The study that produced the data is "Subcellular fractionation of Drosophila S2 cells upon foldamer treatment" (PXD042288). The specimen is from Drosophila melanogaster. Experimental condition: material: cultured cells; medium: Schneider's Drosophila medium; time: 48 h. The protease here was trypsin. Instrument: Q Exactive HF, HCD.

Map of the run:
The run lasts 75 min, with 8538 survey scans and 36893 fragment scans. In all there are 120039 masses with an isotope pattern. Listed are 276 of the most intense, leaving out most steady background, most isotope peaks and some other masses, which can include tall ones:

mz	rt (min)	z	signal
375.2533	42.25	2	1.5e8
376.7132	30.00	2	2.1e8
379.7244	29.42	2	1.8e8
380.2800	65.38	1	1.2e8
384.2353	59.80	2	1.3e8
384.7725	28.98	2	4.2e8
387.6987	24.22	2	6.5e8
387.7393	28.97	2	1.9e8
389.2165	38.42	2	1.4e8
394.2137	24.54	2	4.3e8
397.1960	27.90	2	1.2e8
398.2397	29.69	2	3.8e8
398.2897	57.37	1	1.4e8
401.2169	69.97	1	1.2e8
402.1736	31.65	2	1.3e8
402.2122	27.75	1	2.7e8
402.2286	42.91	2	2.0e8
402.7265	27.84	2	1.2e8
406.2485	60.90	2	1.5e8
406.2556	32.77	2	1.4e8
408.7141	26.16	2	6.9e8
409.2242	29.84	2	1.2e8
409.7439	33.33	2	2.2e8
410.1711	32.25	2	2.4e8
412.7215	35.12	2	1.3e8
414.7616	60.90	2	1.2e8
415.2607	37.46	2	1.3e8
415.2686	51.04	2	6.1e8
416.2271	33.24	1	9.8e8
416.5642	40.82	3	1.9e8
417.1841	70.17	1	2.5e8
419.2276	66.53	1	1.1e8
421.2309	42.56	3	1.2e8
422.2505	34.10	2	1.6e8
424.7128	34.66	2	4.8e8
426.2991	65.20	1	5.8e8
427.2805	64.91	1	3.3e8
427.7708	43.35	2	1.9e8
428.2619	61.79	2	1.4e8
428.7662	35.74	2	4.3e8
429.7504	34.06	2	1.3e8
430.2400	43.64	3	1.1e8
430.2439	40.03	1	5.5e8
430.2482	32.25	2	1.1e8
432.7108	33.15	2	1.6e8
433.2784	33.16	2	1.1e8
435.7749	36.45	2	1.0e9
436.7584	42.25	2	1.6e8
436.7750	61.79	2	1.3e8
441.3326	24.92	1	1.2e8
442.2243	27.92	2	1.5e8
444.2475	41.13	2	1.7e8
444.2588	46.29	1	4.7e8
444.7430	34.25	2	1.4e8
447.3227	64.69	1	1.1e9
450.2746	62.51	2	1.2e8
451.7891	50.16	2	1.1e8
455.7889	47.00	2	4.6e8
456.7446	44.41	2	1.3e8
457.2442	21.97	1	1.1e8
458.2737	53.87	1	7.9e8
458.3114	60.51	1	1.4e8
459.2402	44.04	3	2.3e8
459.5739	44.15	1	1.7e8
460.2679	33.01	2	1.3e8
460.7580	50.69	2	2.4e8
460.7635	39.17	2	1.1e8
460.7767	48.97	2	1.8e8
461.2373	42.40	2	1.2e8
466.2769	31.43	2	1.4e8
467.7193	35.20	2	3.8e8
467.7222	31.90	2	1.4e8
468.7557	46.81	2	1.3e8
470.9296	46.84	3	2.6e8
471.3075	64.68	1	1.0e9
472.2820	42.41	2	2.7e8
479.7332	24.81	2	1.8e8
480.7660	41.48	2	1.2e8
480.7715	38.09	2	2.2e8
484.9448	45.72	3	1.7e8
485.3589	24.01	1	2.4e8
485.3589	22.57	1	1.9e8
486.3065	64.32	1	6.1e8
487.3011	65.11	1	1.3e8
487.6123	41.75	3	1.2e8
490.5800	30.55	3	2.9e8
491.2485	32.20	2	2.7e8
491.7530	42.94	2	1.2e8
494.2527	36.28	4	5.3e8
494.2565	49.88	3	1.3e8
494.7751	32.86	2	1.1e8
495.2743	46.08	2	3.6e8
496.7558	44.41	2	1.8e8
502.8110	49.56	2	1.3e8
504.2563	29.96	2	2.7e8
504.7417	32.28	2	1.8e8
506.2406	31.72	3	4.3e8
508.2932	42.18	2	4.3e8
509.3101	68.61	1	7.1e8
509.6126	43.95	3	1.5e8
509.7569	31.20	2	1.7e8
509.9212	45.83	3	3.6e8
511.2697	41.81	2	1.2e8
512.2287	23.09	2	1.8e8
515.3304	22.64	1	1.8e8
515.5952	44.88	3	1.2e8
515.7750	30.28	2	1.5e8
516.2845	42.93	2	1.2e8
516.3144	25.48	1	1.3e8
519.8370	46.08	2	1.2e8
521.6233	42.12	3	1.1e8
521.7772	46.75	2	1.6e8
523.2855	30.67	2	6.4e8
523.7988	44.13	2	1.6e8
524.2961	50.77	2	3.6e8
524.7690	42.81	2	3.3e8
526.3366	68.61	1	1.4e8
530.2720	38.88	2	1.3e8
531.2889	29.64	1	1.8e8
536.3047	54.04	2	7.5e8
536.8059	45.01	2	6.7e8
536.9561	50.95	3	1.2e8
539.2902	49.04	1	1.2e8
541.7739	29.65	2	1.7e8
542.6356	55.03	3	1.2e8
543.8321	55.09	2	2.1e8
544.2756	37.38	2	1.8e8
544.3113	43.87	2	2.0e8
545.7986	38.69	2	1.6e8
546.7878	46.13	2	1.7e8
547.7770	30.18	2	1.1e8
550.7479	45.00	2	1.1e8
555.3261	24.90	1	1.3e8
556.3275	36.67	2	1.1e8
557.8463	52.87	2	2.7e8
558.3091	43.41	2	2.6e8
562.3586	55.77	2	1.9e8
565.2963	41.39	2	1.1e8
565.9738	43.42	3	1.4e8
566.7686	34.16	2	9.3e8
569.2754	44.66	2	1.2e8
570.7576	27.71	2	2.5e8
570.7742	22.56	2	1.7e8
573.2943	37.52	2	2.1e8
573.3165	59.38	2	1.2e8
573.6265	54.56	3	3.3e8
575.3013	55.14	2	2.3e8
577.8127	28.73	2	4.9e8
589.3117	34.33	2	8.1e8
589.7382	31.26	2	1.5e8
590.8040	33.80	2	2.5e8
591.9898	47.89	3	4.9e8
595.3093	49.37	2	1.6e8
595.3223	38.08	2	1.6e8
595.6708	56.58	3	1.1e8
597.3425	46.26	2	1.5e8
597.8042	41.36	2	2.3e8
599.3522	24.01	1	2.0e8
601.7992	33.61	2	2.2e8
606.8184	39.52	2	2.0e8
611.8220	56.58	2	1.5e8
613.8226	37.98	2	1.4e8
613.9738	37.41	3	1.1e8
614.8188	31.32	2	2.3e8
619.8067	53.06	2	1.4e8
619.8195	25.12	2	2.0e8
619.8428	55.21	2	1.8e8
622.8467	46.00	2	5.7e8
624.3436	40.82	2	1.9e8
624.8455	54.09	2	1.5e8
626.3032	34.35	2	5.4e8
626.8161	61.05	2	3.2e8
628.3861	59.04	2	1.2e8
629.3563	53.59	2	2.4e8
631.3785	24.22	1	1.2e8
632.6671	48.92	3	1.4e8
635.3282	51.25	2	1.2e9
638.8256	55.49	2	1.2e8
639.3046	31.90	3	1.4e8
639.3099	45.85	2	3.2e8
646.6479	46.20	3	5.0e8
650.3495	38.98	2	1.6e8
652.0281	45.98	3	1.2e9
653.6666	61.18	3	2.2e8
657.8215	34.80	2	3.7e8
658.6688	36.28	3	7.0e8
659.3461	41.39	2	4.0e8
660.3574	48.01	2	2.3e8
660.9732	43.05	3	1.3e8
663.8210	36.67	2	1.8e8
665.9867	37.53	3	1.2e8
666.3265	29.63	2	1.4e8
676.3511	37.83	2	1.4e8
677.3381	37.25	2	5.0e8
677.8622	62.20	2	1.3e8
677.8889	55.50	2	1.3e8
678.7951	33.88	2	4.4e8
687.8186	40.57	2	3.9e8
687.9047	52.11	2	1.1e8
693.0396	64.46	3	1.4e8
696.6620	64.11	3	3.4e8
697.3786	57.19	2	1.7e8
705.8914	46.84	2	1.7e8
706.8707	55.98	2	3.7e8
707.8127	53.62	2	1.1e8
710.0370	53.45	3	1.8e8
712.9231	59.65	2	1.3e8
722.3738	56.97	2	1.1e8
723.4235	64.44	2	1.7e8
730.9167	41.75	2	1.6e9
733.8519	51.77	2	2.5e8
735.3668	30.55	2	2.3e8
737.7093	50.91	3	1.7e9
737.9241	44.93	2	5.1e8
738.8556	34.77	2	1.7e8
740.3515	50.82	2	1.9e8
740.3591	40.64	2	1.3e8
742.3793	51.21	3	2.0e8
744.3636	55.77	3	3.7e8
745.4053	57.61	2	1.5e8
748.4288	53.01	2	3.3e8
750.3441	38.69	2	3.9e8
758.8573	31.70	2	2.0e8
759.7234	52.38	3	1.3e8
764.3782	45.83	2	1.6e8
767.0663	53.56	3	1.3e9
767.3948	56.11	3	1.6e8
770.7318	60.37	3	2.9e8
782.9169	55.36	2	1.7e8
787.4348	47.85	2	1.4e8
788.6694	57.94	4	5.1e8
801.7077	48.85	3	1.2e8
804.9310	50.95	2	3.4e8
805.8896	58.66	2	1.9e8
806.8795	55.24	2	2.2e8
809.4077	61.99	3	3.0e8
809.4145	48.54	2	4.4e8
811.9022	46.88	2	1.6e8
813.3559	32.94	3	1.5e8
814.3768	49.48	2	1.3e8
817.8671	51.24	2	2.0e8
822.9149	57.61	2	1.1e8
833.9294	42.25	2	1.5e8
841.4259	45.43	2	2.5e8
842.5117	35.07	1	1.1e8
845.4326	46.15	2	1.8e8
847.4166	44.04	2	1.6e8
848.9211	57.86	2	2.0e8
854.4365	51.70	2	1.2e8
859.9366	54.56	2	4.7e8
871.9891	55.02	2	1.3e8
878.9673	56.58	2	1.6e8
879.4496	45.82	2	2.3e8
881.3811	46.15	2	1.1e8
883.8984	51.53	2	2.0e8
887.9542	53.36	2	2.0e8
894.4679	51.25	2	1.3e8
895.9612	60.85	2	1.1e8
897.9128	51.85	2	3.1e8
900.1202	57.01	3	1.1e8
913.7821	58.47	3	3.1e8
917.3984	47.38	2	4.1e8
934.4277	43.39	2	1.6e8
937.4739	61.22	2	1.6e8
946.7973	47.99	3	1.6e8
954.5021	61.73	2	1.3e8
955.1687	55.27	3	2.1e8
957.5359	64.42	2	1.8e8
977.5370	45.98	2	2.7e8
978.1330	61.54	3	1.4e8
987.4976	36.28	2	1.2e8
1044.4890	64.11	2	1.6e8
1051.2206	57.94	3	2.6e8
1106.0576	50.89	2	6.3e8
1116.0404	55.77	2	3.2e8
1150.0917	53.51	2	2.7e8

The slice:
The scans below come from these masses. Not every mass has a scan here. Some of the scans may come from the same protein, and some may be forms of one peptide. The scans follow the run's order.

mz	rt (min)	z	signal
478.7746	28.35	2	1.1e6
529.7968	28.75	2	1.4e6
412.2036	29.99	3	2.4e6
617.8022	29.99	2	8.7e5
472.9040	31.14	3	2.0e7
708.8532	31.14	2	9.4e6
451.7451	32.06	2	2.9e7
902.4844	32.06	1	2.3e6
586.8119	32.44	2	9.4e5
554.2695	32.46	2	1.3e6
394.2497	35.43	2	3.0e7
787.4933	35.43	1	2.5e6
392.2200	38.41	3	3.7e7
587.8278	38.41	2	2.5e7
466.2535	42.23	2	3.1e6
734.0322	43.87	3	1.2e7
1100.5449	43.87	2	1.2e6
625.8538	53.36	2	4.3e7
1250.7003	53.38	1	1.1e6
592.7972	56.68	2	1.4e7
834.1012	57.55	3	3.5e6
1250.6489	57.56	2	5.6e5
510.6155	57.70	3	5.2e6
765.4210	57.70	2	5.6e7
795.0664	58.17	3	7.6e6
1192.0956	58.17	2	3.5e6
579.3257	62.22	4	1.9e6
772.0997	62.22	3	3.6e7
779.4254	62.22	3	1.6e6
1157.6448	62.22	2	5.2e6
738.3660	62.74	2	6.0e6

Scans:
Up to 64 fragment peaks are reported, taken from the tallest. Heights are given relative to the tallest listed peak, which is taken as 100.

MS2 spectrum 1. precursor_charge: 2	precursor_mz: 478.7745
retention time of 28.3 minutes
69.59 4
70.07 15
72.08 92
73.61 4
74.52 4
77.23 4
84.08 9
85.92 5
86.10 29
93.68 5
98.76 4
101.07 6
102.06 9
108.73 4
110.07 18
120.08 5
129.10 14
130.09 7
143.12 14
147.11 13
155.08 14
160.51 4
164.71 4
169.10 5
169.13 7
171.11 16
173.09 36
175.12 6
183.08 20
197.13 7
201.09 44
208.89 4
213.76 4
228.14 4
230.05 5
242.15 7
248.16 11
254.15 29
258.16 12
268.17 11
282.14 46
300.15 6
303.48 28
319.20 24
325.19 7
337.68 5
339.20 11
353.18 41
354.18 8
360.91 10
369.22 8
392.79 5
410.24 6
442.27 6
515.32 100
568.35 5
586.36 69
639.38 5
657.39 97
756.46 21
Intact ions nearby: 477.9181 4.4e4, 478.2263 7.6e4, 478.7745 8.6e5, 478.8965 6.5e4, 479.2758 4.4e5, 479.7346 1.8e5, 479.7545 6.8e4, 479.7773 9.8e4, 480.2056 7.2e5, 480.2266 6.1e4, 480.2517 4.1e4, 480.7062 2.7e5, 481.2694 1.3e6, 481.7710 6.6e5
Rank 1: EAVQVSPVK [doubtful, 30%]; alternatively none of these [leaning, 70%]
Protein: Holocarboxylase synthetase, isoform C (Hcs, A0A0B4LGM5), if the peptide is right
Identified fragments: 147.11 y1 +K, 657.39 y6, 756.46 y7 +V, 201.09 b2 +EA, 300.15 b3 +V, 129.10 y1-H2O, 130.09 y1-NH3, 639.38 y6-H2O, 183.08 b2-H2O, 282.14 b3-H2O, 102.06 a1, 173.09 a2, 143.12 internal AV-CO, 169.13 internal PV-CO, 171.11 internal AV, 197.13 internal PV, 228.14 internal VQ, 70.07 P immonium, 72.08 V immonium, 84.08 K-NH3 immonium, 101.07 Q immonium

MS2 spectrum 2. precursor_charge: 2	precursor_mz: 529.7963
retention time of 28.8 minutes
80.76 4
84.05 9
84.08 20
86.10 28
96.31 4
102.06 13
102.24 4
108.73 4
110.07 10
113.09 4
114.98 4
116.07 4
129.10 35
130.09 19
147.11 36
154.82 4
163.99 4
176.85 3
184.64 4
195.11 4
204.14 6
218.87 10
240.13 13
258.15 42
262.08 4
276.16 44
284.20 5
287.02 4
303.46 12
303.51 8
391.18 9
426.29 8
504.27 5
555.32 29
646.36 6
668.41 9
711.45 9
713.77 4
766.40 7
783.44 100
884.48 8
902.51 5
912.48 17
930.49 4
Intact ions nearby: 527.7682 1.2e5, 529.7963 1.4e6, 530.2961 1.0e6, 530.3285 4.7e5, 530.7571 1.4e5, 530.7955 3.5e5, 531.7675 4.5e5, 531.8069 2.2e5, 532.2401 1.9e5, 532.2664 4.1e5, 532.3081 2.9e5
Rank 1: RAVVELDEK [confident, 99%]
Protein: LD45860p (REG, Q9V3P3)
Identified fragments: 147.11 y1 +K, 276.16 y2 +E, 391.18 y3 +D, 504.27 y4 +L, 426.29 b4, 555.32 b5 +E, 668.41 b6 +L, 783.44 b7 +D, 912.48 b8 +E, 129.10 y1-H2O, 130.09 y1-NH3, 258.15 y2-H2O, 884.48 y8-H2O, 84.05 E-H2O immonium, 84.08 K-NH3 immonium, 86.10 L/I immonium, 102.06 E immonium

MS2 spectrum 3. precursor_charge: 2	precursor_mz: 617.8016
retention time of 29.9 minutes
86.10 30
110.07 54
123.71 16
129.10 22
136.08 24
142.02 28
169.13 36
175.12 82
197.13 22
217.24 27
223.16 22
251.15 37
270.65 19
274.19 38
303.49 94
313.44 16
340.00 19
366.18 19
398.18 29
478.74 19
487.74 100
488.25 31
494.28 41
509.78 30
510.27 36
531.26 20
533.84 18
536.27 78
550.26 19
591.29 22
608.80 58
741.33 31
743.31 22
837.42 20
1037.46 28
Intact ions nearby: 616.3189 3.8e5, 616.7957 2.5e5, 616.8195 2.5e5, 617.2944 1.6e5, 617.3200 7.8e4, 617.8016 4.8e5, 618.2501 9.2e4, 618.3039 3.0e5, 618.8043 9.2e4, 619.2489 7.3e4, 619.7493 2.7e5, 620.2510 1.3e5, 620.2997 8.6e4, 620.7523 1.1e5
Rank 1: YPHIDDYRR [confident, 98%]
Protein: LD45860p (REG, Q9V3P3)
Identified fragments: 175.12 y1 +R, 494.28 y3 +YR, 837.42 y6 +IDD, 487.74 y7^2 +H, 536.27 y8^2 +P, 398.18 b3 +YPH, 741.33 b6 +IDD, 591.29 y4-H2O, 478.74 y7-H2O^2, 608.80 prec-H2O^2, 223.16 internal HI-CO, 251.15 internal HI, 366.18 internal HID, 86.10 L/I immonium, 110.07 H immonium, 136.08 Y immonium

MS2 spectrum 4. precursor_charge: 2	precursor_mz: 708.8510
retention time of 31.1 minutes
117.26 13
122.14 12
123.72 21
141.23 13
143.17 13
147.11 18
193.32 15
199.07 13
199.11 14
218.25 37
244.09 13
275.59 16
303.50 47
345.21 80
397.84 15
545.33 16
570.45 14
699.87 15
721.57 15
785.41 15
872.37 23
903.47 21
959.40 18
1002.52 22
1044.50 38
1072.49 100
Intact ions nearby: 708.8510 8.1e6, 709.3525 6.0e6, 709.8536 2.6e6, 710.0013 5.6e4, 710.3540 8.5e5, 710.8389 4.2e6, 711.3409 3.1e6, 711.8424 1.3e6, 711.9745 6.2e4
Rank 1: NELEDRDSLPTK [fairly confident, 85%]; alternatively none of these [doubtful, 15%]
Protein: LD45860p (REG, Q9V3P3)
Identified fragments: 147.11 y1 +K, 345.21 y3 +PT, 545.33 y5 +SL, 244.09 b2 +NE, 872.37 b7, 959.40 b8 +S, 1072.49 b9 +L, 199.11 internal PT

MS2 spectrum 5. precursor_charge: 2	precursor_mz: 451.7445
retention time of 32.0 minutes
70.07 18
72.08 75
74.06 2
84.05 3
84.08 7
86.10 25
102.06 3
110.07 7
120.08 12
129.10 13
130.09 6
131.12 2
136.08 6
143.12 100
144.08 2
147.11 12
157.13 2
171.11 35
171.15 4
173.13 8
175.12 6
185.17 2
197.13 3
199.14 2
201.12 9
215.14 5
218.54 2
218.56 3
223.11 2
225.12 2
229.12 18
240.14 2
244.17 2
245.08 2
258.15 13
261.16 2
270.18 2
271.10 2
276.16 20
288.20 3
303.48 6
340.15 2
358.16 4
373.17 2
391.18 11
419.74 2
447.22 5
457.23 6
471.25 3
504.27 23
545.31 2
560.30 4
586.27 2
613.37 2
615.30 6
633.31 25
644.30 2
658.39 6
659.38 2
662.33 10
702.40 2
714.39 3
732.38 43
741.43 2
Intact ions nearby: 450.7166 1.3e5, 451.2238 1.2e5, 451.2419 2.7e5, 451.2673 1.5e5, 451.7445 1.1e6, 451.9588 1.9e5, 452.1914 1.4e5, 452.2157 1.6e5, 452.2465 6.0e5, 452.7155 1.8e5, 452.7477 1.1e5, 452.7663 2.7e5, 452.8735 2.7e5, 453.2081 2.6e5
Relative to scan 2, the neutral mass is about 156.10 Da lighter. Recurring here: that scan's y1, y2, y3 and y4. Moved by the same mass: scan 2's b4 to 270.18 (b3 here).
Rank 1: AVVELDEK [confident, 99%]
Protein: LD45860p (REG, Q9V3P3)
Identified fragments: 147.11 y1 +K, 276.16 y2 +E, 391.18 y3 +D, 504.27 y4 +L, 633.31 y5 +E, 732.38 y6 +V, 171.11 b2 +AV, 270.18 b3 +V, 129.10 y1-H2O, 130.09 y1-NH3, 258.15 y2-H2O, 373.17 y3-H2O, 615.30 y5-H2O, 143.12 a2, 171.15 internal VV-CO, 199.14 internal VV, 201.12 internal VE-CO, 229.12 internal VE, 245.08 internal DE, 358.16 internal ELD, 457.23 internal VELD, 72.08 V immonium, 84.05 E-H2O immonium, 84.08 K-NH3 immonium, 86.10 L/I immonium, 102.06 E immonium

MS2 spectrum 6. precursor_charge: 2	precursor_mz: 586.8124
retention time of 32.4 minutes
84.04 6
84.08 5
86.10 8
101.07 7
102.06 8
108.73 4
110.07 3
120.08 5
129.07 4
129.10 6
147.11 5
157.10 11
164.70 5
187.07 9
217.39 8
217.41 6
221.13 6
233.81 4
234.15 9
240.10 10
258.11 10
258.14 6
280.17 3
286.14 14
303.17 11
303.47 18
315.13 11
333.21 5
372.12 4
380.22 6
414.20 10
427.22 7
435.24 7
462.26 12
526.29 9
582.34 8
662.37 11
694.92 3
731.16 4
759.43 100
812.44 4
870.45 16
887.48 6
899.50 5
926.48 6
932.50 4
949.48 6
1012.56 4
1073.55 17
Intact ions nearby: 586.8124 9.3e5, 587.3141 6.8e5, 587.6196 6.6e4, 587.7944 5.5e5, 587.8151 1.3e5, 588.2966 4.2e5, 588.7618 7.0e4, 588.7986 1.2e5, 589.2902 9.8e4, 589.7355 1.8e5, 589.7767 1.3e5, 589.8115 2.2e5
Rank 1: VGEQPSIEVSK [confident, 99%]
Protein: Kurtz arrestin (krz, Q9V393)
Identified fragments: 147.11 y1 +K, 234.15 y2 +S, 333.21 y3 +V, 462.26 y4 +E, 662.37 y6 +SI, 759.43 y7 +P, 380.22 y7^2, 887.48 y8 +Q, 1073.55 y10 +GE, 157.10 b2 +VG, 286.14 b3 +E, 414.20 b4 +Q, 870.45 y8-NH3, 435.24 y8-H2O^2, 129.10 a2, 258.14 a3, 187.07 internal GE, 240.10 internal EQ-H2O, 258.11 internal EQ, 315.13 internal GEQ, 427.22 internal PSIE, 526.29 internal PSIEV, 84.04 E-H2O immonium, 84.08 K-NH3 immonium, 86.10 L/I immonium, 101.07 Q immonium, 102.06 E immonium

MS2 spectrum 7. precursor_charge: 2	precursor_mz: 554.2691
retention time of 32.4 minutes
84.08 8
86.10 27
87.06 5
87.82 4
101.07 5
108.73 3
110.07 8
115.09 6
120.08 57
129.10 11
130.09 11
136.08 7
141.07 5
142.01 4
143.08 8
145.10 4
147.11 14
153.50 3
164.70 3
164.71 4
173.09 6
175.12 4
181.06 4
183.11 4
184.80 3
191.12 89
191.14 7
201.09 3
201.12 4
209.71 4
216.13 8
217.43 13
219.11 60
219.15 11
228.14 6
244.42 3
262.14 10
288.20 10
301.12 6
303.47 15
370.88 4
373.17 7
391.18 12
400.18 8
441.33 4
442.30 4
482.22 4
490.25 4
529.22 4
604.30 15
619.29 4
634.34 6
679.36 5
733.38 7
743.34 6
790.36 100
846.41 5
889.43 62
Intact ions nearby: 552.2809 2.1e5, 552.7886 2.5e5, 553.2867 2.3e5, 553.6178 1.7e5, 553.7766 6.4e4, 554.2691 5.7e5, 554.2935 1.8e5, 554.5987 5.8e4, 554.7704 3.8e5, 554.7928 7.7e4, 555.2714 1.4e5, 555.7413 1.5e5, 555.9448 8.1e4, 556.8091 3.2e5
Rank 1: AFVGENVEDK [confident, 99%]
Protein: Kurtz arrestin (krz, Q9V393)
Identified fragments: 147.11 y1 +K, 262.14 y2 +D, 391.18 y3 +E, 490.25 y4 +V, 604.30 y5 +N, 790.36 y7 +GE, 889.43 y8 +V, 219.11 b2 +AF, 129.10 y1-H2O, 130.09 y1-NH3, 373.17 y3-H2O, 191.12 a2, 301.12 internal GEN, 400.18 internal VGEN, 84.08 K-NH3 immonium, 87.06 N immonium, 120.08 F immonium

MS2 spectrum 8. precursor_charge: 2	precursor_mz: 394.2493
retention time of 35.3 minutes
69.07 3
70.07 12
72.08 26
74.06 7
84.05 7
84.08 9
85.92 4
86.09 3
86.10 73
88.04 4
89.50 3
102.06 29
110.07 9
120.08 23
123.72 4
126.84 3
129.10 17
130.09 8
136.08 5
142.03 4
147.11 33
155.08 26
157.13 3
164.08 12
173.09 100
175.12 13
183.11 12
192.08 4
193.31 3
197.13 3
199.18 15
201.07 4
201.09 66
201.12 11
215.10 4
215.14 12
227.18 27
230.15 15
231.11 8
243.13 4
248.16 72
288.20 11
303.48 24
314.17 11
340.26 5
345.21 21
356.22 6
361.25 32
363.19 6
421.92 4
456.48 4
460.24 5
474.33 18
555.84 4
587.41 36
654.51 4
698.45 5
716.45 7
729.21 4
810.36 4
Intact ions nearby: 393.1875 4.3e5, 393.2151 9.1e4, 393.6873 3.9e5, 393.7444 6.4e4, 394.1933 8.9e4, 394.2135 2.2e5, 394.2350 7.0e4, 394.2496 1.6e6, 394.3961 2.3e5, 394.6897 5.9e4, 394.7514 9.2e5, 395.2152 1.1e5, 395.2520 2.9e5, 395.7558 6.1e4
Rank 1: AELLITK [confident, 99%]
Protein: LD45860p (REG, Q9V3P3)
Identified fragments: 147.11 y1 +K, 248.16 y2 +T, 361.25 y3 +I, 474.33 y4 +L, 587.41 y5 +L, 201.09 b2 +AE, 314.17 b3 +L, 129.10 y1-H2O, 130.09 y1-NH3, 230.15 y2-H2O, 698.45 y6-H2O, 173.09 a2, 197.13 internal IT-H2O, 199.18 internal LL-CO, 215.14 internal IT, 227.18 internal LL, 243.13 internal EL, 340.26 internal LLI, 356.22 internal ELL, 74.06 T immonium, 84.05 E-H2O immonium, 84.08 K-NH3 immonium, 86.10 L/I immonium, 102.06 E immonium

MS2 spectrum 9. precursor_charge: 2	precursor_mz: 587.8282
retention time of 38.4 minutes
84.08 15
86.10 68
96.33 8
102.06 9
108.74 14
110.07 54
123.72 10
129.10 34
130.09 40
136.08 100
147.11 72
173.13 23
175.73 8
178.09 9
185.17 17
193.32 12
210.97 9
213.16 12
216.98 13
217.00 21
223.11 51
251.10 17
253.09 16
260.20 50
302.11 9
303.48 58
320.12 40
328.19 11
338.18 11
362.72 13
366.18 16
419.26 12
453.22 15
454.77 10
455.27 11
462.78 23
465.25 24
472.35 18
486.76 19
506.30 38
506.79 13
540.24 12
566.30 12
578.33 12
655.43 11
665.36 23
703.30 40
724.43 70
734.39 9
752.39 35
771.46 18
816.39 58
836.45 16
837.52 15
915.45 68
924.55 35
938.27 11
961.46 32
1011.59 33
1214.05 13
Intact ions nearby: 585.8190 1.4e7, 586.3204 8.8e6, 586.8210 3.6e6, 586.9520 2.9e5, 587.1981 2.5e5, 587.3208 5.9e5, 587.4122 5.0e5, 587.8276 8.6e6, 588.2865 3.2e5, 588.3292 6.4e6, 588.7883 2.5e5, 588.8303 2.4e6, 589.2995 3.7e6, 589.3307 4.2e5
Rank 1: YSSLHDIVIK [confident, 99%]
Protein: LD45860p (REG, Q9V3P3)
Identified fragments: 147.11 y1 +K, 260.20 y2 +I, 472.35 y4 +IV, 724.43 y6 +HD, 362.72 y6^2, 837.52 y7 +L, 419.26 y7^2, 924.55 y8 +S, 462.78 y8^2, 1011.59 y9 +S, 506.30 y9^2, 251.10 b2 +YS, 703.30 b6, 816.39 b7 +I, 915.45 b8 +V, 129.10 y1-H2O, 130.09 y1-NH3, 320.12 b3-H2O, 223.11 a2, 185.17 internal IV-CO, 213.16 internal IV, 253.09 internal HD, 328.19 internal DIV, 338.18 internal SLH, 366.18 internal LHD, 465.25 internal HDIV, 84.08 K-NH3 immonium, 86.10 L/I immonium, 110.07 H immonium, 136.08 Y immonium

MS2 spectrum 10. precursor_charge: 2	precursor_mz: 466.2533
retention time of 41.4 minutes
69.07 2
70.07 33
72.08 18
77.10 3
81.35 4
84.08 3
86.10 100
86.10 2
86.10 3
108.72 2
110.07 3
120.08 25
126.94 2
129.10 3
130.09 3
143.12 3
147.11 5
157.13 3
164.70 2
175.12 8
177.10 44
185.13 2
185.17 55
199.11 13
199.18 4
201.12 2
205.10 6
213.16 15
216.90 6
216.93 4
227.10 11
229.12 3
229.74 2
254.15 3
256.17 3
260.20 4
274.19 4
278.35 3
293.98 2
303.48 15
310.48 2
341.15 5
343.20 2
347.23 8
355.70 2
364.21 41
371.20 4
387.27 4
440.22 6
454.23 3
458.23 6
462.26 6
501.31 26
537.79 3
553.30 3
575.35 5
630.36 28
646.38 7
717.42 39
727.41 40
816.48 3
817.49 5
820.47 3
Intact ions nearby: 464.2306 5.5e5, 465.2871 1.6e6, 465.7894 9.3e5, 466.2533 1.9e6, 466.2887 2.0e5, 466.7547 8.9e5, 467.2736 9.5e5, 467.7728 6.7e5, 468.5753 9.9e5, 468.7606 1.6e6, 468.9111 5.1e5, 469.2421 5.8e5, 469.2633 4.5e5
Rank 1: GFPENIVR [confident, 99%]
Protein: LD45860p (REG, Q9V3P3)
Identified fragments: 175.12 y1 +R, 274.19 y2 +V, 387.27 y3 +I, 501.31 y4 +N, 630.36 y5 +E, 727.41 y6 +P, 364.21 y6^2, 205.10 b2 +GF, 355.70 y6-NH3^2, 177.10 a2, 199.11 internal PE-CO, 227.10 internal PE, 341.15 internal PEN, 454.23 internal PENI, 553.30 internal PENIV, 70.07 P immonium, 72.08 V immonium, 86.10 L/I immonium, 120.08 F immonium
Another precursor seems to contribute: IVAALDSIK (2+, m/z 465.29): 147.11 y1, 213.16 b2, 260.20 y2, 347.23 y3, 462.26 y4, 646.38 y6, 717.42 y7, 816.48 y8

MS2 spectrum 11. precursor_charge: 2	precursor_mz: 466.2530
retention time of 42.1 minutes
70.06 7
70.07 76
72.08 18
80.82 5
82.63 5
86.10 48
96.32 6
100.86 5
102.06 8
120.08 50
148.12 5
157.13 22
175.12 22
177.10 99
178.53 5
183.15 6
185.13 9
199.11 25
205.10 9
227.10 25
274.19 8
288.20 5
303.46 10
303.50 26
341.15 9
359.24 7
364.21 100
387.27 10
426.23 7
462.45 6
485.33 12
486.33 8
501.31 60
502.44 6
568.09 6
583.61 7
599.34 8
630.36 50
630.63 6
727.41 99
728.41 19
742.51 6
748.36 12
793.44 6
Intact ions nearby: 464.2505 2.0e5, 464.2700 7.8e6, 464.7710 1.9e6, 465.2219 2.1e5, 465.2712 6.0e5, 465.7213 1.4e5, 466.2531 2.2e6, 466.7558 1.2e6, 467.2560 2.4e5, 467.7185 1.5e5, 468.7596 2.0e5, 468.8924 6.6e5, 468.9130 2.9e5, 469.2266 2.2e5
The same precursor as scan 10. The peaks in common include that scan's b2, y1, y2, y3, y4, y5, y6 and y6^2.
Rank 1: GFPENIVR [confident, 99%]
Protein: LD45860p (REG, Q9V3P3)
Identified fragments: 175.12 y1 +R, 274.19 y2 +V, 387.27 y3 +I, 501.31 y4 +N, 630.36 y5 +E, 727.41 y6 +P, 364.21 y6^2, 205.10 b2 +GF, 177.10 a2, 199.11 internal PE-CO, 227.10 internal PE, 341.15 internal PEN, 70.07 P immonium, 72.08 V immonium, 86.10 L/I immonium, 102.06 E immonium, 120.08 F immonium

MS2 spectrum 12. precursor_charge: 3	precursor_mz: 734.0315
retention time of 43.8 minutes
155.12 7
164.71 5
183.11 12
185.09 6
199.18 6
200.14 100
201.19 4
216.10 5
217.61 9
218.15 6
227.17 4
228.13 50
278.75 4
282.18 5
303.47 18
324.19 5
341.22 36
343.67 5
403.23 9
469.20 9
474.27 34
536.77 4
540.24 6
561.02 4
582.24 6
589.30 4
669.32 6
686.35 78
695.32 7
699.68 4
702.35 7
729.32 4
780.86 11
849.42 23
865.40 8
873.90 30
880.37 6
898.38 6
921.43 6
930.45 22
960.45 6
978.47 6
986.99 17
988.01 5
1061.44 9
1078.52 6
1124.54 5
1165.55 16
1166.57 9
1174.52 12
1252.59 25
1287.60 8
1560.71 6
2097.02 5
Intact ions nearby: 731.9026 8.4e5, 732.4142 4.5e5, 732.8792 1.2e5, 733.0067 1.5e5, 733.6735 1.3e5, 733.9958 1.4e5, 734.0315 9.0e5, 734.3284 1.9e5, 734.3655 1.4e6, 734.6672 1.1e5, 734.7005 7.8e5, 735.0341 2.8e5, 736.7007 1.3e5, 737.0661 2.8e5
Rank 1: NIIIWGNHSSTQYPDAGQAK [confident, 99%]
Protein: Malate dehydrogenase (Mdh1, Q8MQS7)
Identified fragments: 218.15 y2 +AK, 403.23 y4 +GQ, 474.27 y5 +A, 589.30 y6 +D, 686.35 y7 +P, 343.67 y7^2, 849.42 y8 +Y, 1078.52 y10 +TQ, 1165.55 y11 +S, 1252.59 y12 +S, 695.32 y13^2 +H, 1560.71 y15 +GN, 780.86 y15^2, 873.90 y16^2 +W, 930.45 y17^2 +I, 986.99 y18^2 +I, 228.13 b2 +NI, 341.22 b3 +I, 669.32 y7-NH3, 960.45 y9-NH3, 865.40 y16-NH3^2, 921.43 y17-H2O^2, 978.47 y18-NH3^2, 324.19 b3-NH3, 200.14 a2, 469.20 internal PDAGQ, 540.24 internal PDAGQA

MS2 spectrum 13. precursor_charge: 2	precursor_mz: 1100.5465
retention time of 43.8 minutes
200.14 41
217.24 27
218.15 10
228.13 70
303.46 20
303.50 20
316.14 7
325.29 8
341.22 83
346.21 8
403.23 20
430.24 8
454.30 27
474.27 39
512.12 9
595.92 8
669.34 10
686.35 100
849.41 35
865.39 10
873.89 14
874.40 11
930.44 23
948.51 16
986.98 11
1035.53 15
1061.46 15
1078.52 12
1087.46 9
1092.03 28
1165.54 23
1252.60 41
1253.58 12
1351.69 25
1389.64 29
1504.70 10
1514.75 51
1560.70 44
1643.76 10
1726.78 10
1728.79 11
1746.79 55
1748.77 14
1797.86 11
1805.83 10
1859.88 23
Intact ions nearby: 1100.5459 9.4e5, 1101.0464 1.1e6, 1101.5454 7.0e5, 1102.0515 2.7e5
The same neutral mass as scan 12, in a different charge state and at about the same time. Shared peaks include that scan's y8, y10, y11, y12, y15, y16^2, y17^2 and y18^2.
Rank 1: NIIIWGNHSSTQYPDAGQAK [confident, 99%]
Protein: Malate dehydrogenase (Mdh1, Q8MQS7)
Identified fragments: 218.15 y2 +AK, 346.21 y3 +Q, 403.23 y4 +G, 474.27 y5 +A, 686.35 y7 +PD, 849.41 y8 +Y, 1078.52 y10 +TQ, 1165.54 y11 +S, 1252.60 y12 +S, 1389.64 y13 +H, 1560.70 y15 +GN, 1746.79 y16 +W, 873.89 y16^2, 1859.88 y17 +I, 930.44 y17^2, 986.98 y18^2 +I, 228.13 b2 +NI, 341.22 b3 +I, 454.30 b4 +I, 948.51 b8, 1035.53 b9 +S, 1351.69 b12 +STQ, 1514.75 b13 +Y, 1726.78 b15 +PD, 1797.86 b16 +A, 1728.79 y16-H2O, 865.39 y16-NH3^2, 200.14 a2, 1092.03 prec-NH3^2

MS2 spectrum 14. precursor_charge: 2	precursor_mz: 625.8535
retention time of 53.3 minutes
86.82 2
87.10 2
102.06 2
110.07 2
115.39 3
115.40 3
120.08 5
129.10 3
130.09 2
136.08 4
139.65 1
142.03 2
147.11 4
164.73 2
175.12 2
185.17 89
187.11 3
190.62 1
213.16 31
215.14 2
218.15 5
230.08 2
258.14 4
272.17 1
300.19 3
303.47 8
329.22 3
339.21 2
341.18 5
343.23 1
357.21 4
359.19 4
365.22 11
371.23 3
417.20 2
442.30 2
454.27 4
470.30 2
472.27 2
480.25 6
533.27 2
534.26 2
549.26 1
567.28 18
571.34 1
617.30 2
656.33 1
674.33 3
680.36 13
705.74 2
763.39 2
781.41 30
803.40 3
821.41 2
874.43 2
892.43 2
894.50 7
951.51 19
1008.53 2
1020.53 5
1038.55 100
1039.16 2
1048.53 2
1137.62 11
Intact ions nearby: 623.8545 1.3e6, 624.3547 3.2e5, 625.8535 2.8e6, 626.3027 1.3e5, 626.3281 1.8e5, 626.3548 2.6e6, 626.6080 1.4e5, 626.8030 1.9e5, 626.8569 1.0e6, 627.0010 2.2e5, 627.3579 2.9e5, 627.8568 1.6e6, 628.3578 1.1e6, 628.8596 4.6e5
Rank 1: IVSGLTLSDFAK [confident, 99%]
Protein: Malate dehydrogenase (Mdh1, Q8MQS7)
Identified fragments: 147.11 y1 +K, 218.15 y2 +A, 365.22 y3 +F, 480.25 y4 +D, 567.28 y5 +S, 680.36 y6 +L, 781.41 y7 +T, 894.50 y8 +L, 951.51 y9 +G, 1038.55 y10 +S, 1137.62 y11 +V, 213.16 b2 +IV, 300.19 b3 +S, 357.21 b4 +G, 470.30 b5 +L, 571.34 b6 +T, 129.10 y1-H2O, 130.09 y1-NH3, 549.26 y5-H2O, 1020.53 y10-H2O, 339.21 b4-H2O, 185.17 a2, 329.22 a4, 187.11 internal VS, 215.14 internal LT, 258.14 internal SGL, 359.19 internal SGLT, 417.20 internal TLSD, 120.08 F immonium

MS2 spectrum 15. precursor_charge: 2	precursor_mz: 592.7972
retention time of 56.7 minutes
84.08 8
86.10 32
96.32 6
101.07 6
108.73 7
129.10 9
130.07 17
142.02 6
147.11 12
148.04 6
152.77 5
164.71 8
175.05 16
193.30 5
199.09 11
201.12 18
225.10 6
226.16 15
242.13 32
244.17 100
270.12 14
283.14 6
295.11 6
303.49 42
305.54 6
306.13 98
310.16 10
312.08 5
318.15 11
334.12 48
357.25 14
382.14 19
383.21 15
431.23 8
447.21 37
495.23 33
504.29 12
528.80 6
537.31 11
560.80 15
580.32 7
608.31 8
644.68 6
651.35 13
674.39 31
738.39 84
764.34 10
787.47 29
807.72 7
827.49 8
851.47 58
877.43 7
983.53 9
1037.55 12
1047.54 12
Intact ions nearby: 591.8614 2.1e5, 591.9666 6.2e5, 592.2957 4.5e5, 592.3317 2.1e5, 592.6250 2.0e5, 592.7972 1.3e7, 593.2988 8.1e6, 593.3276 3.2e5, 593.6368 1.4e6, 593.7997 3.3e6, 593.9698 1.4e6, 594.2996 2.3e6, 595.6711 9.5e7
Rank 1: M[Oxidation]WISFM[Oxidation]IPK [confident, 99%]
Protein: LD45860p (REG, Q9V3P3)
Identified fragments: 147.11 y1 +K, 244.17 y2 +P, 357.25 y3 +I, 504.29 y4 +M[Oxidation], 651.35 y5 +F, 738.39 y6 +S, 851.47 y7 +I, 1037.55 y8 +W, 334.12 b2 +M[Oxidation]W, 447.21 b3 +I, 129.10 y1-H2O, 226.16 y2-H2O, 674.39 y6-CH4SO, 270.12 b2-CH4SO, 383.21 b3-CH4SO, 764.34 b6-CH4SO, 877.43 b7-CH4SO, 306.13 a2, 560.80 prec-CH4SO^2, 201.12 internal IS, 295.11 internal FM[Oxidation], 382.14 internal SFM[Oxidation], 495.23 internal ISFM[Oxidation], 84.08 K-NH3 immonium, 86.10 L/I immonium

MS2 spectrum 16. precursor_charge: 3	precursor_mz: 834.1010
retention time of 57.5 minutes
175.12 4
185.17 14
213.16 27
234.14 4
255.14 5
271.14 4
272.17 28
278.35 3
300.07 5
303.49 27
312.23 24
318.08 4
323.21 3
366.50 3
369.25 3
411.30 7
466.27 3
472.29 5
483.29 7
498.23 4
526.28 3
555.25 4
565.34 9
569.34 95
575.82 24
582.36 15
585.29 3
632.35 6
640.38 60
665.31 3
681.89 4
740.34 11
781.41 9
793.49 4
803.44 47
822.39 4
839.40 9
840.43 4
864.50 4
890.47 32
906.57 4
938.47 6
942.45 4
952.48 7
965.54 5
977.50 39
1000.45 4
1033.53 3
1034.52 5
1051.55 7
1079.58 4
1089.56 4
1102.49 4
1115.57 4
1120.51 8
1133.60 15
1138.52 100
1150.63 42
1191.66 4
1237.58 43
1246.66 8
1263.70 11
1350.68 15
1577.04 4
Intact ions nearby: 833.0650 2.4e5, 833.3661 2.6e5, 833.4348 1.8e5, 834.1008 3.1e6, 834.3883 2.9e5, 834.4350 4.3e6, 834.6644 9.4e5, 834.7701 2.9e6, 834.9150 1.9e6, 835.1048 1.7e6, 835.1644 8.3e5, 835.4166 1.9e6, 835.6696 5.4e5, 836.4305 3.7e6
Rank 1: VLVVGNPANTNALVC[+58.0055]SSYAPSIPR [fairly confident, 90%]
Protein: Malate dehydrogenase (Mdh1, Q8MQS7)
Identified fragments: 175.12 y1 +R, 272.17 y2 +P, 472.29 y4 +SI, 569.34 y5 +P, 640.38 y6 +A, 803.44 y7 +Y, 890.47 y8 +S, 977.50 y9 +S, 1138.52 y10 +C[+58.0055], 1237.58 y11 +V, 1350.68 y12 +L, 213.16 b2 +VL, 312.23 b3 +V, 411.30 b4 +V, 582.36 b6 +GN, 864.50 b9 +PAN, 965.54 b10 +T, 1079.58 b11 +N, 1150.63 b12 +A, 1263.70 b13 +L, 255.14 y2-NH3, 1120.51 y10-H2O, 565.34 b6-NH3, 1133.60 b12-NH3, 185.17 a2, 271.14 internal VGN, 369.25 internal LVVG, 498.23 internal PANTN

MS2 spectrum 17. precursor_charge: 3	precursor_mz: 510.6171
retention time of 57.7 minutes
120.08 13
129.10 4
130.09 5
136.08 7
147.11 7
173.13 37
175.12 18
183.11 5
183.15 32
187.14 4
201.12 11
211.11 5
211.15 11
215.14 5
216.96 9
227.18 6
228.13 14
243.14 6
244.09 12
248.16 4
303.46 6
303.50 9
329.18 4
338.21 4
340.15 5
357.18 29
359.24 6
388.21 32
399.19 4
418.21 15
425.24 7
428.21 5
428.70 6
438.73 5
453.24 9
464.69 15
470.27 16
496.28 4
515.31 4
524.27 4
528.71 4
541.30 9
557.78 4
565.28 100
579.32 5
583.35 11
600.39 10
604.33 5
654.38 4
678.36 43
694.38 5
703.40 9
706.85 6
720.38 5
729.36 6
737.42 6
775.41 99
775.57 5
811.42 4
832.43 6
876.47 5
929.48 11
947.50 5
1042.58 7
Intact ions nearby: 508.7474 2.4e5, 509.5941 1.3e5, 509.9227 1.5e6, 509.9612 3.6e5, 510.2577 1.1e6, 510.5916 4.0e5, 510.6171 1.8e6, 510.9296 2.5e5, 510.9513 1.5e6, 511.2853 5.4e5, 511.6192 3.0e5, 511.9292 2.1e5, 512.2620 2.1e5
Rank 1: LNELLATPIFNER [confident, 99%]
Protein: LD45860p (REG, Q9V3P3)
Identified fragments: 175.12 y1 +R, 418.21 y3 +NE, 565.28 y4 +F, 678.36 y5 +I, 775.41 y6 +P, 388.21 y6^2, 876.47 y7 +T, 438.73 y7^2, 947.50 y8 +A, 228.13 b2 +LN, 357.18 b3 +E, 470.27 b4 +L, 583.35 b5 +L, 654.38 b6 +A, 929.48 y8-H2O, 1042.58 y9-H2O, 211.11 b2-NH3, 340.15 b3-NH3, 453.24 b4-NH3, 737.42 b7-H2O, 329.18 a3, 183.15 internal PI-CO, 211.15 internal PI, 215.14 internal EL-CO, 227.18 internal LL, 243.14 internal EL, 244.09 internal NE, 120.08 F immonium

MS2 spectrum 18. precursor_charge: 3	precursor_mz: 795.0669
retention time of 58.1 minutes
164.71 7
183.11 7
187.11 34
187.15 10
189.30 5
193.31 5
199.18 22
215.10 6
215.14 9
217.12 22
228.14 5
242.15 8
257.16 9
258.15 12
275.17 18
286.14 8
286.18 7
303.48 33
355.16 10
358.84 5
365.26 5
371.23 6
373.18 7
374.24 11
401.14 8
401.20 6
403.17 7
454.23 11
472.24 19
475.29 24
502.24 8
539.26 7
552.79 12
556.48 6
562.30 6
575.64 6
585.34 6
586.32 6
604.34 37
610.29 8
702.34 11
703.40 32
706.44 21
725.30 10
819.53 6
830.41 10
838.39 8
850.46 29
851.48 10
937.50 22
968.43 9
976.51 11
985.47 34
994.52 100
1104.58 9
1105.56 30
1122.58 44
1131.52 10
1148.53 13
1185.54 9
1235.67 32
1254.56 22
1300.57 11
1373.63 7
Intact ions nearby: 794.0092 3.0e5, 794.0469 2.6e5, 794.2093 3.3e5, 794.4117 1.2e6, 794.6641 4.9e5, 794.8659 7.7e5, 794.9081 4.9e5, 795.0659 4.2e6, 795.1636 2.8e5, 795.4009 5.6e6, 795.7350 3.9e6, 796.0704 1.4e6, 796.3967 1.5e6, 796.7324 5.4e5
Rank 1: SVVDAINDNGYLQGSFVETVQK [confident, 99%]
Protein: Malate dehydrogenase (Mdh1, Q8MQS7)
Identified fragments: 275.17 y2 +QK, 374.24 y3 +V, 475.29 y4 +T, 604.34 y5 +E, 703.40 y6 +V, 937.50 y8 +SF, 994.52 y9 +G, 1122.58 y10 +Q, 1235.67 y11 +L, 187.11 b2 +SV, 286.18 b3 +V, 401.20 b4 +D, 472.24 b5 +A, 985.47 b10, 1148.53 b11 +Y, 257.16 y2-H2O, 258.15 y2-NH3, 586.32 y5-H2O, 976.51 y9-H2O, 1104.58 y10-H2O, 1105.56 y10-NH3, 552.79 y10-H2O^2, 454.23 b5-H2O, 968.43 b10-NH3, 215.10 internal VD, 228.14 internal IN, 242.15 internal LQ, 286.14 internal VDA, 401.14 internal NDNG

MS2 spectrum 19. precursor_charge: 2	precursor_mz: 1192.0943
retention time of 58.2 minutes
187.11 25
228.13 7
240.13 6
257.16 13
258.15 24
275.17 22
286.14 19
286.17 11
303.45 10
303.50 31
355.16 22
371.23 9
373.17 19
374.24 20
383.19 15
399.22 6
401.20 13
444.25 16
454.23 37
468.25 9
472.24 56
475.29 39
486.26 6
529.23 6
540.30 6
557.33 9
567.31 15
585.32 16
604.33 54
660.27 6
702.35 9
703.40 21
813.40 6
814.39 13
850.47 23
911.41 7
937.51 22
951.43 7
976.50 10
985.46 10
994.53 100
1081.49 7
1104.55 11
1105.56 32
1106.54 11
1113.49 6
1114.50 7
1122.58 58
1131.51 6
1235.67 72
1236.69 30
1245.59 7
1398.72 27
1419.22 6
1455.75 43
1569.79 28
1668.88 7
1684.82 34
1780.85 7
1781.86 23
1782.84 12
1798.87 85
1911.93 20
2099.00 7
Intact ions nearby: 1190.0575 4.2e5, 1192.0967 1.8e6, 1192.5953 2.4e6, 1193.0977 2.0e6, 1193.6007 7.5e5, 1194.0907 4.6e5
The same neutral mass as scan 18, in a different charge state and at about the same time. The peaks in common include scan 18's y3, y4, y5, y6, y8, y9, y10 and y11.
Rank 1: SVVDAINDNGYLQGSFVETVQK [confident, 99%]
Protein: Malate dehydrogenase (Mdh1, Q8MQS7)
Identified fragments: 275.17 y2 +QK, 374.24 y3 +V, 475.29 y4 +T, 604.33 y5 +E, 703.40 y6 +V, 850.47 y7 +F, 937.51 y8 +S, 994.53 y9 +G, 1122.58 y10 +Q, 1235.67 y11 +L, 1398.72 y12 +Y, 1455.75 y13 +G, 1569.79 y14 +N, 1684.82 y15 +D, 1798.87 y16 +N, 1911.93 y17 +I, 187.11 b2 +SV, 286.17 b3 +V, 401.20 b4 +D, 472.24 b5 +A, 585.32 b6 +I, 814.39 b8 +ND, 985.46 b10 +NG, 257.16 y2-H2O, 258.15 y2-NH3, 1105.56 y10-NH3, 1780.85 y16-H2O, 383.19 b4-H2O, 454.23 b5-H2O, 567.31 b6-H2O, 911.41 b9-NH3, 1131.51 b11-NH3, 444.25 a5, 557.33 a6, 228.13 internal IN, 286.14 internal VDA, 399.22 internal VDAI

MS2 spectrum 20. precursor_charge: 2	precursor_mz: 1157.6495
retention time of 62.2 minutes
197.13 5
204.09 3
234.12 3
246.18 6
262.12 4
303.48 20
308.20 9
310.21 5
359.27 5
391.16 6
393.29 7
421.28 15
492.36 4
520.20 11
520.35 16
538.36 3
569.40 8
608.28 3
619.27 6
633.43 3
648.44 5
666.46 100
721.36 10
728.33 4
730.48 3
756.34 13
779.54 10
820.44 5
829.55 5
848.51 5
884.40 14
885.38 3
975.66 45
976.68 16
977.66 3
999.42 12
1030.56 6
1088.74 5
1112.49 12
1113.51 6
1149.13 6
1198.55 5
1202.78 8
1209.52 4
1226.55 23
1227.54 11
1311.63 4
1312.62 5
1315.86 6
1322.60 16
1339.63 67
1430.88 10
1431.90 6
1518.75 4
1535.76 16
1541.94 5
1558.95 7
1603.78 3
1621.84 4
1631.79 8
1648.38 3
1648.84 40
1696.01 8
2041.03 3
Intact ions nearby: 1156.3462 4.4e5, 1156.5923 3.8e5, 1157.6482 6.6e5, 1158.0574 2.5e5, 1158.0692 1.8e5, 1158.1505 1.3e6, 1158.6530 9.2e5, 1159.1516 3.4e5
Rank 1: NFEEVHQDLNIPVLPPLLVK [confident, 99%]
Protein: LD45860p (REG, Q9V3P3)
Identified fragments: 246.18 y2 +VK, 359.27 y3 +L, 569.40 y5 +PL, 666.46 y6 +P, 779.54 y7 +L, 975.66 y9 +PV, 1088.74 y10 +I, 1202.78 y11 +N, 1315.86 y12 +L, 1430.88 y13 +D, 1558.95 y14 +Q, 1696.01 y15 +H, 848.51 y15^2, 262.12 b2 +NF, 391.16 b3 +E, 520.20 b4 +E, 619.27 b5 +V, 756.34 b6 +H, 884.40 b7 +Q, 999.42 b8 +D, 1112.49 b9 +L, 1226.55 b10 +N, 1339.63 b11 +I, 1535.76 b13 +PV, 1648.84 b14 +L, 1541.94 y14-NH3, 1209.52 b10-NH3, 1322.60 b11-NH3, 1518.75 b13-NH3, 1631.79 b14-NH3, 234.12 a2, 728.33 a6, 1198.55 a10, 1311.63 a11, 1149.13 prec-NH3^2, 197.13 internal PV, 308.20 internal LPP, 310.21 internal IPV, 421.28 internal LPPL, 1312.62 a11 isotope

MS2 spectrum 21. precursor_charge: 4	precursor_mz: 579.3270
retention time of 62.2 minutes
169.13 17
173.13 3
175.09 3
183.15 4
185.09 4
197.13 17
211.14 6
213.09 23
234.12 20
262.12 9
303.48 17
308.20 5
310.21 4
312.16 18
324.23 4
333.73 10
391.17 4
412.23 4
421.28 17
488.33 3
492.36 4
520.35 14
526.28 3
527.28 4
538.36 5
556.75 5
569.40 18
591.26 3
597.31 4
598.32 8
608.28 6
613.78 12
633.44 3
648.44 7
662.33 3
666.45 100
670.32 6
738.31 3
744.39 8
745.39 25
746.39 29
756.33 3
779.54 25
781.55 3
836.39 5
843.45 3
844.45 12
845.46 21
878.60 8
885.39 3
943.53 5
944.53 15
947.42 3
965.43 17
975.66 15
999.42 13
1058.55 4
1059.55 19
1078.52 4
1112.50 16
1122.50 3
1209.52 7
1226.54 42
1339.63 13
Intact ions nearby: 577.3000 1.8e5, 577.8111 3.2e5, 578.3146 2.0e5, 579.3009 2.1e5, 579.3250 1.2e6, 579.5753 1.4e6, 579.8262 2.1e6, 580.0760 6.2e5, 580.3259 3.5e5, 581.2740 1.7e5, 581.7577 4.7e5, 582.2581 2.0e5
Same neutral mass as scan 20, at another charge and at about the same time. Shared peaks include that scan's b8, b9, b10, b11, y5, y6, y7 and y9.
Rank 1: NFEEVHQDLNIPVLPPLLVK [confident, 99%]
Protein: LD45860p (REG, Q9V3P3)
Identified fragments: 569.40 y5, 666.45 y6 +P, 333.73 y6^2, 779.54 y7 +L, 878.60 y8 +V, 975.66 y9 +P, 488.33 y9^2, 262.12 b2 +NF, 391.17 b3 +E, 756.33 b6 +EVH, 999.42 b8 +QD, 1112.50 b9 +L, 556.75 b9^2, 1226.54 b10 +N, 613.78 b10^2, 1339.63 b11 +I, 670.32 b11^2, 1209.52 b10-NH3, 234.12 a2, 169.13 internal PV-CO, 183.15 internal IP-CO, 197.13 internal PV, 211.14 internal IP, 308.20 internal LPP, 310.21 internal IPV, 324.23 internal PLL, 421.28 internal LPPL, 520.35 internal PPLLV

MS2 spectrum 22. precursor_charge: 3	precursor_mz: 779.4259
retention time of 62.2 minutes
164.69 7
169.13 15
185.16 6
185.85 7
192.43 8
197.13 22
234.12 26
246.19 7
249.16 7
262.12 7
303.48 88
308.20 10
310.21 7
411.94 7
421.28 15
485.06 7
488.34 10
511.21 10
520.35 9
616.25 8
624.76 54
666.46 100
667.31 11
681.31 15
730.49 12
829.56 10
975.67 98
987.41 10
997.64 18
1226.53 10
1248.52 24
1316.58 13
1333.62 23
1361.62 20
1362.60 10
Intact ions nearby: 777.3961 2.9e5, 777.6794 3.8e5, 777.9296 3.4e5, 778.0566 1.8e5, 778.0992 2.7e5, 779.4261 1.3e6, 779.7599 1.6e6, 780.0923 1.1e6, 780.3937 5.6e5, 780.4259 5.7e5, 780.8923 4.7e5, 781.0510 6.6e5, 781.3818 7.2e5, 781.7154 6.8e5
Rank 1: NFEEVHQDLNIPVLPPLLVK with a sodium ion in place of a proton (+21.982 Da) (unlocalised) [tentative, 40%]; alternatively none of these [tentative, 60%]
Protein: LD45860p (REG, Q9V3P3), if the peptide is right
Identified fragments: 246.19 y2 +VK, 666.46 y6, 975.67 y9 +PVL, 488.34 y9^2, 262.12 b2 +NF, 511.21 b8^2, 1248.52 b10 +LN, 624.76 b10^2, 1361.62 b11 +I, 681.31 b11^2, 616.25 b10-NH3^2, 234.12 a2, 1333.62 a11, 169.13 internal PV-CO, 197.13 internal PV, 308.20 internal LPP, 421.28 internal LPPL, 520.35 internal PPLLV

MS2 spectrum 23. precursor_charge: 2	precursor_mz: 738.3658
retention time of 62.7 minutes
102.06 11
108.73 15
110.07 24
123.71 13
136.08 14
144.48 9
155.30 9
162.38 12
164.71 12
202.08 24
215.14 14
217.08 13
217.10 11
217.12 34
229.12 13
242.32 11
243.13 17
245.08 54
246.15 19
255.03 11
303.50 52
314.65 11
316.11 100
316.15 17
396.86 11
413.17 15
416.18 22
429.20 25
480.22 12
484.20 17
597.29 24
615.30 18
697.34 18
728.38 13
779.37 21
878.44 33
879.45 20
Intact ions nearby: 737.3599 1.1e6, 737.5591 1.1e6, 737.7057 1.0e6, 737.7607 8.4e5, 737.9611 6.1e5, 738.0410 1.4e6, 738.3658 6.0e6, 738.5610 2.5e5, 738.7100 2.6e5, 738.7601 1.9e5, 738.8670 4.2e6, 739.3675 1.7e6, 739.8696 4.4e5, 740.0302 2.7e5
Rank 1: DEALSVLDSNVSNL [fairly confident, 90%]
Protein: Malate dehydrogenase (Mdh1, Q8MQS7)
Identified fragments: 246.15 y2 +NL, 245.08 b2 +DE, 316.11 b3 +A, 429.20 b4 +L, 615.30 b6 +SV, 728.38 b7 +L, 229.12 y2-NH3, 316.15 y3-NH3, 597.29 b6-H2O, 217.08 a2, 416.18 internal DSNV, 102.06 E immonium

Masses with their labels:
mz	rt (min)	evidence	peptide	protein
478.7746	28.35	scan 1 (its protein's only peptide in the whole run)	EAVQVSPVK (only a guess)	Hcs, if the peptide is right (rests on one peptide)
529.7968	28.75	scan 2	RAVVELDEK	REG
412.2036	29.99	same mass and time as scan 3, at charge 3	YPHIDDYRR	REG
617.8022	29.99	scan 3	YPHIDDYRR	REG
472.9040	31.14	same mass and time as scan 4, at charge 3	NELEDRDSLPTK	REG
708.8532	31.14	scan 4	NELEDRDSLPTK	REG
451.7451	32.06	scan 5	AVVELDEK	REG
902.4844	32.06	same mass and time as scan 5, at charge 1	AVVELDEK	REG
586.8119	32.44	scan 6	VGEQPSIEVSK	krz
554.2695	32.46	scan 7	AFVGENVEDK	krz
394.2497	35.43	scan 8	AELLITK	REG
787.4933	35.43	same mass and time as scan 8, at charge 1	AELLITK	REG
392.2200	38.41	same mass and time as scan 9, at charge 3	YSSLHDIVIK	REG
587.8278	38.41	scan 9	YSSLHDIVIK	REG
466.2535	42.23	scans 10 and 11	GFPENIVR	REG
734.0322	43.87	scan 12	NIIIWGNHSSTQYPDAGQAK	Mdh1
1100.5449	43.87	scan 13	NIIIWGNHSSTQYPDAGQAK	Mdh1
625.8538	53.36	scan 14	IVSGLTLSDFAK	Mdh1
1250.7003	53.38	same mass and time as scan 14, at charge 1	IVSGLTLSDFAK	Mdh1
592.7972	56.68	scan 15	M[Oxidation]WISFM[Oxidation]IPK	REG
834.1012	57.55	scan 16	VLVVGNPANTNALVC[+58.0055]SSYAPSIPR	Mdh1
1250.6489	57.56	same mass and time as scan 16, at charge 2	VLVVGNPANTNALVC[+58.0055]SSYAPSIPR	Mdh1
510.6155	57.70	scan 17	LNELLATPIFNER	REG
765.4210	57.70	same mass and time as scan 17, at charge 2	LNELLATPIFNER	REG
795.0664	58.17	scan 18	SVVDAINDNGYLQGSFVETVQK	Mdh1
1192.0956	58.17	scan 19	SVVDAINDNGYLQGSFVETVQK	Mdh1
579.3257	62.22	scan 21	NFEEVHQDLNIPVLPPLLVK	REG
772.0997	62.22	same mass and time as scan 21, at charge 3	NFEEVHQDLNIPVLPPLLVK	REG
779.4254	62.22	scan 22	NFEEVHQDLNIPVLPPLLVK with a sodium ion in place of a proton (+21.982 Da); the site is not settled (only a guess)	REG, if the peptide is right
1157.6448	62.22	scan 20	NFEEVHQDLNIPVLPPLLVK	REG
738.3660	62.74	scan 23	DEALSVLDSNVSNL	Mdh1

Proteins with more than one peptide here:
- Scans 2, 3, 4, 5, 8, 9, 10, 11, 15, 17, 20 and 21: 10 peptides of LD45860p (REG, Q9V3P3). These scans cover residues 20-79, 129-137, 187-203 and 219-228 of its 245 residues. Scan 22 may belong here too.
- Scans 6 and 7: 2 peptides of Kurtz arrestin (krz, Q9V393). These scans cover residues 188-197 and 218-228 of its 470 residues.
- Scans 12, 13, 14, 16, 18, 19 and 23: 5 peptides of Malate dehydrogenase (Mdh1, Q8MQS7). These scans cover residues 126-149, 180-199, 208-229, 298-309 and 324-337 of its 337 residues.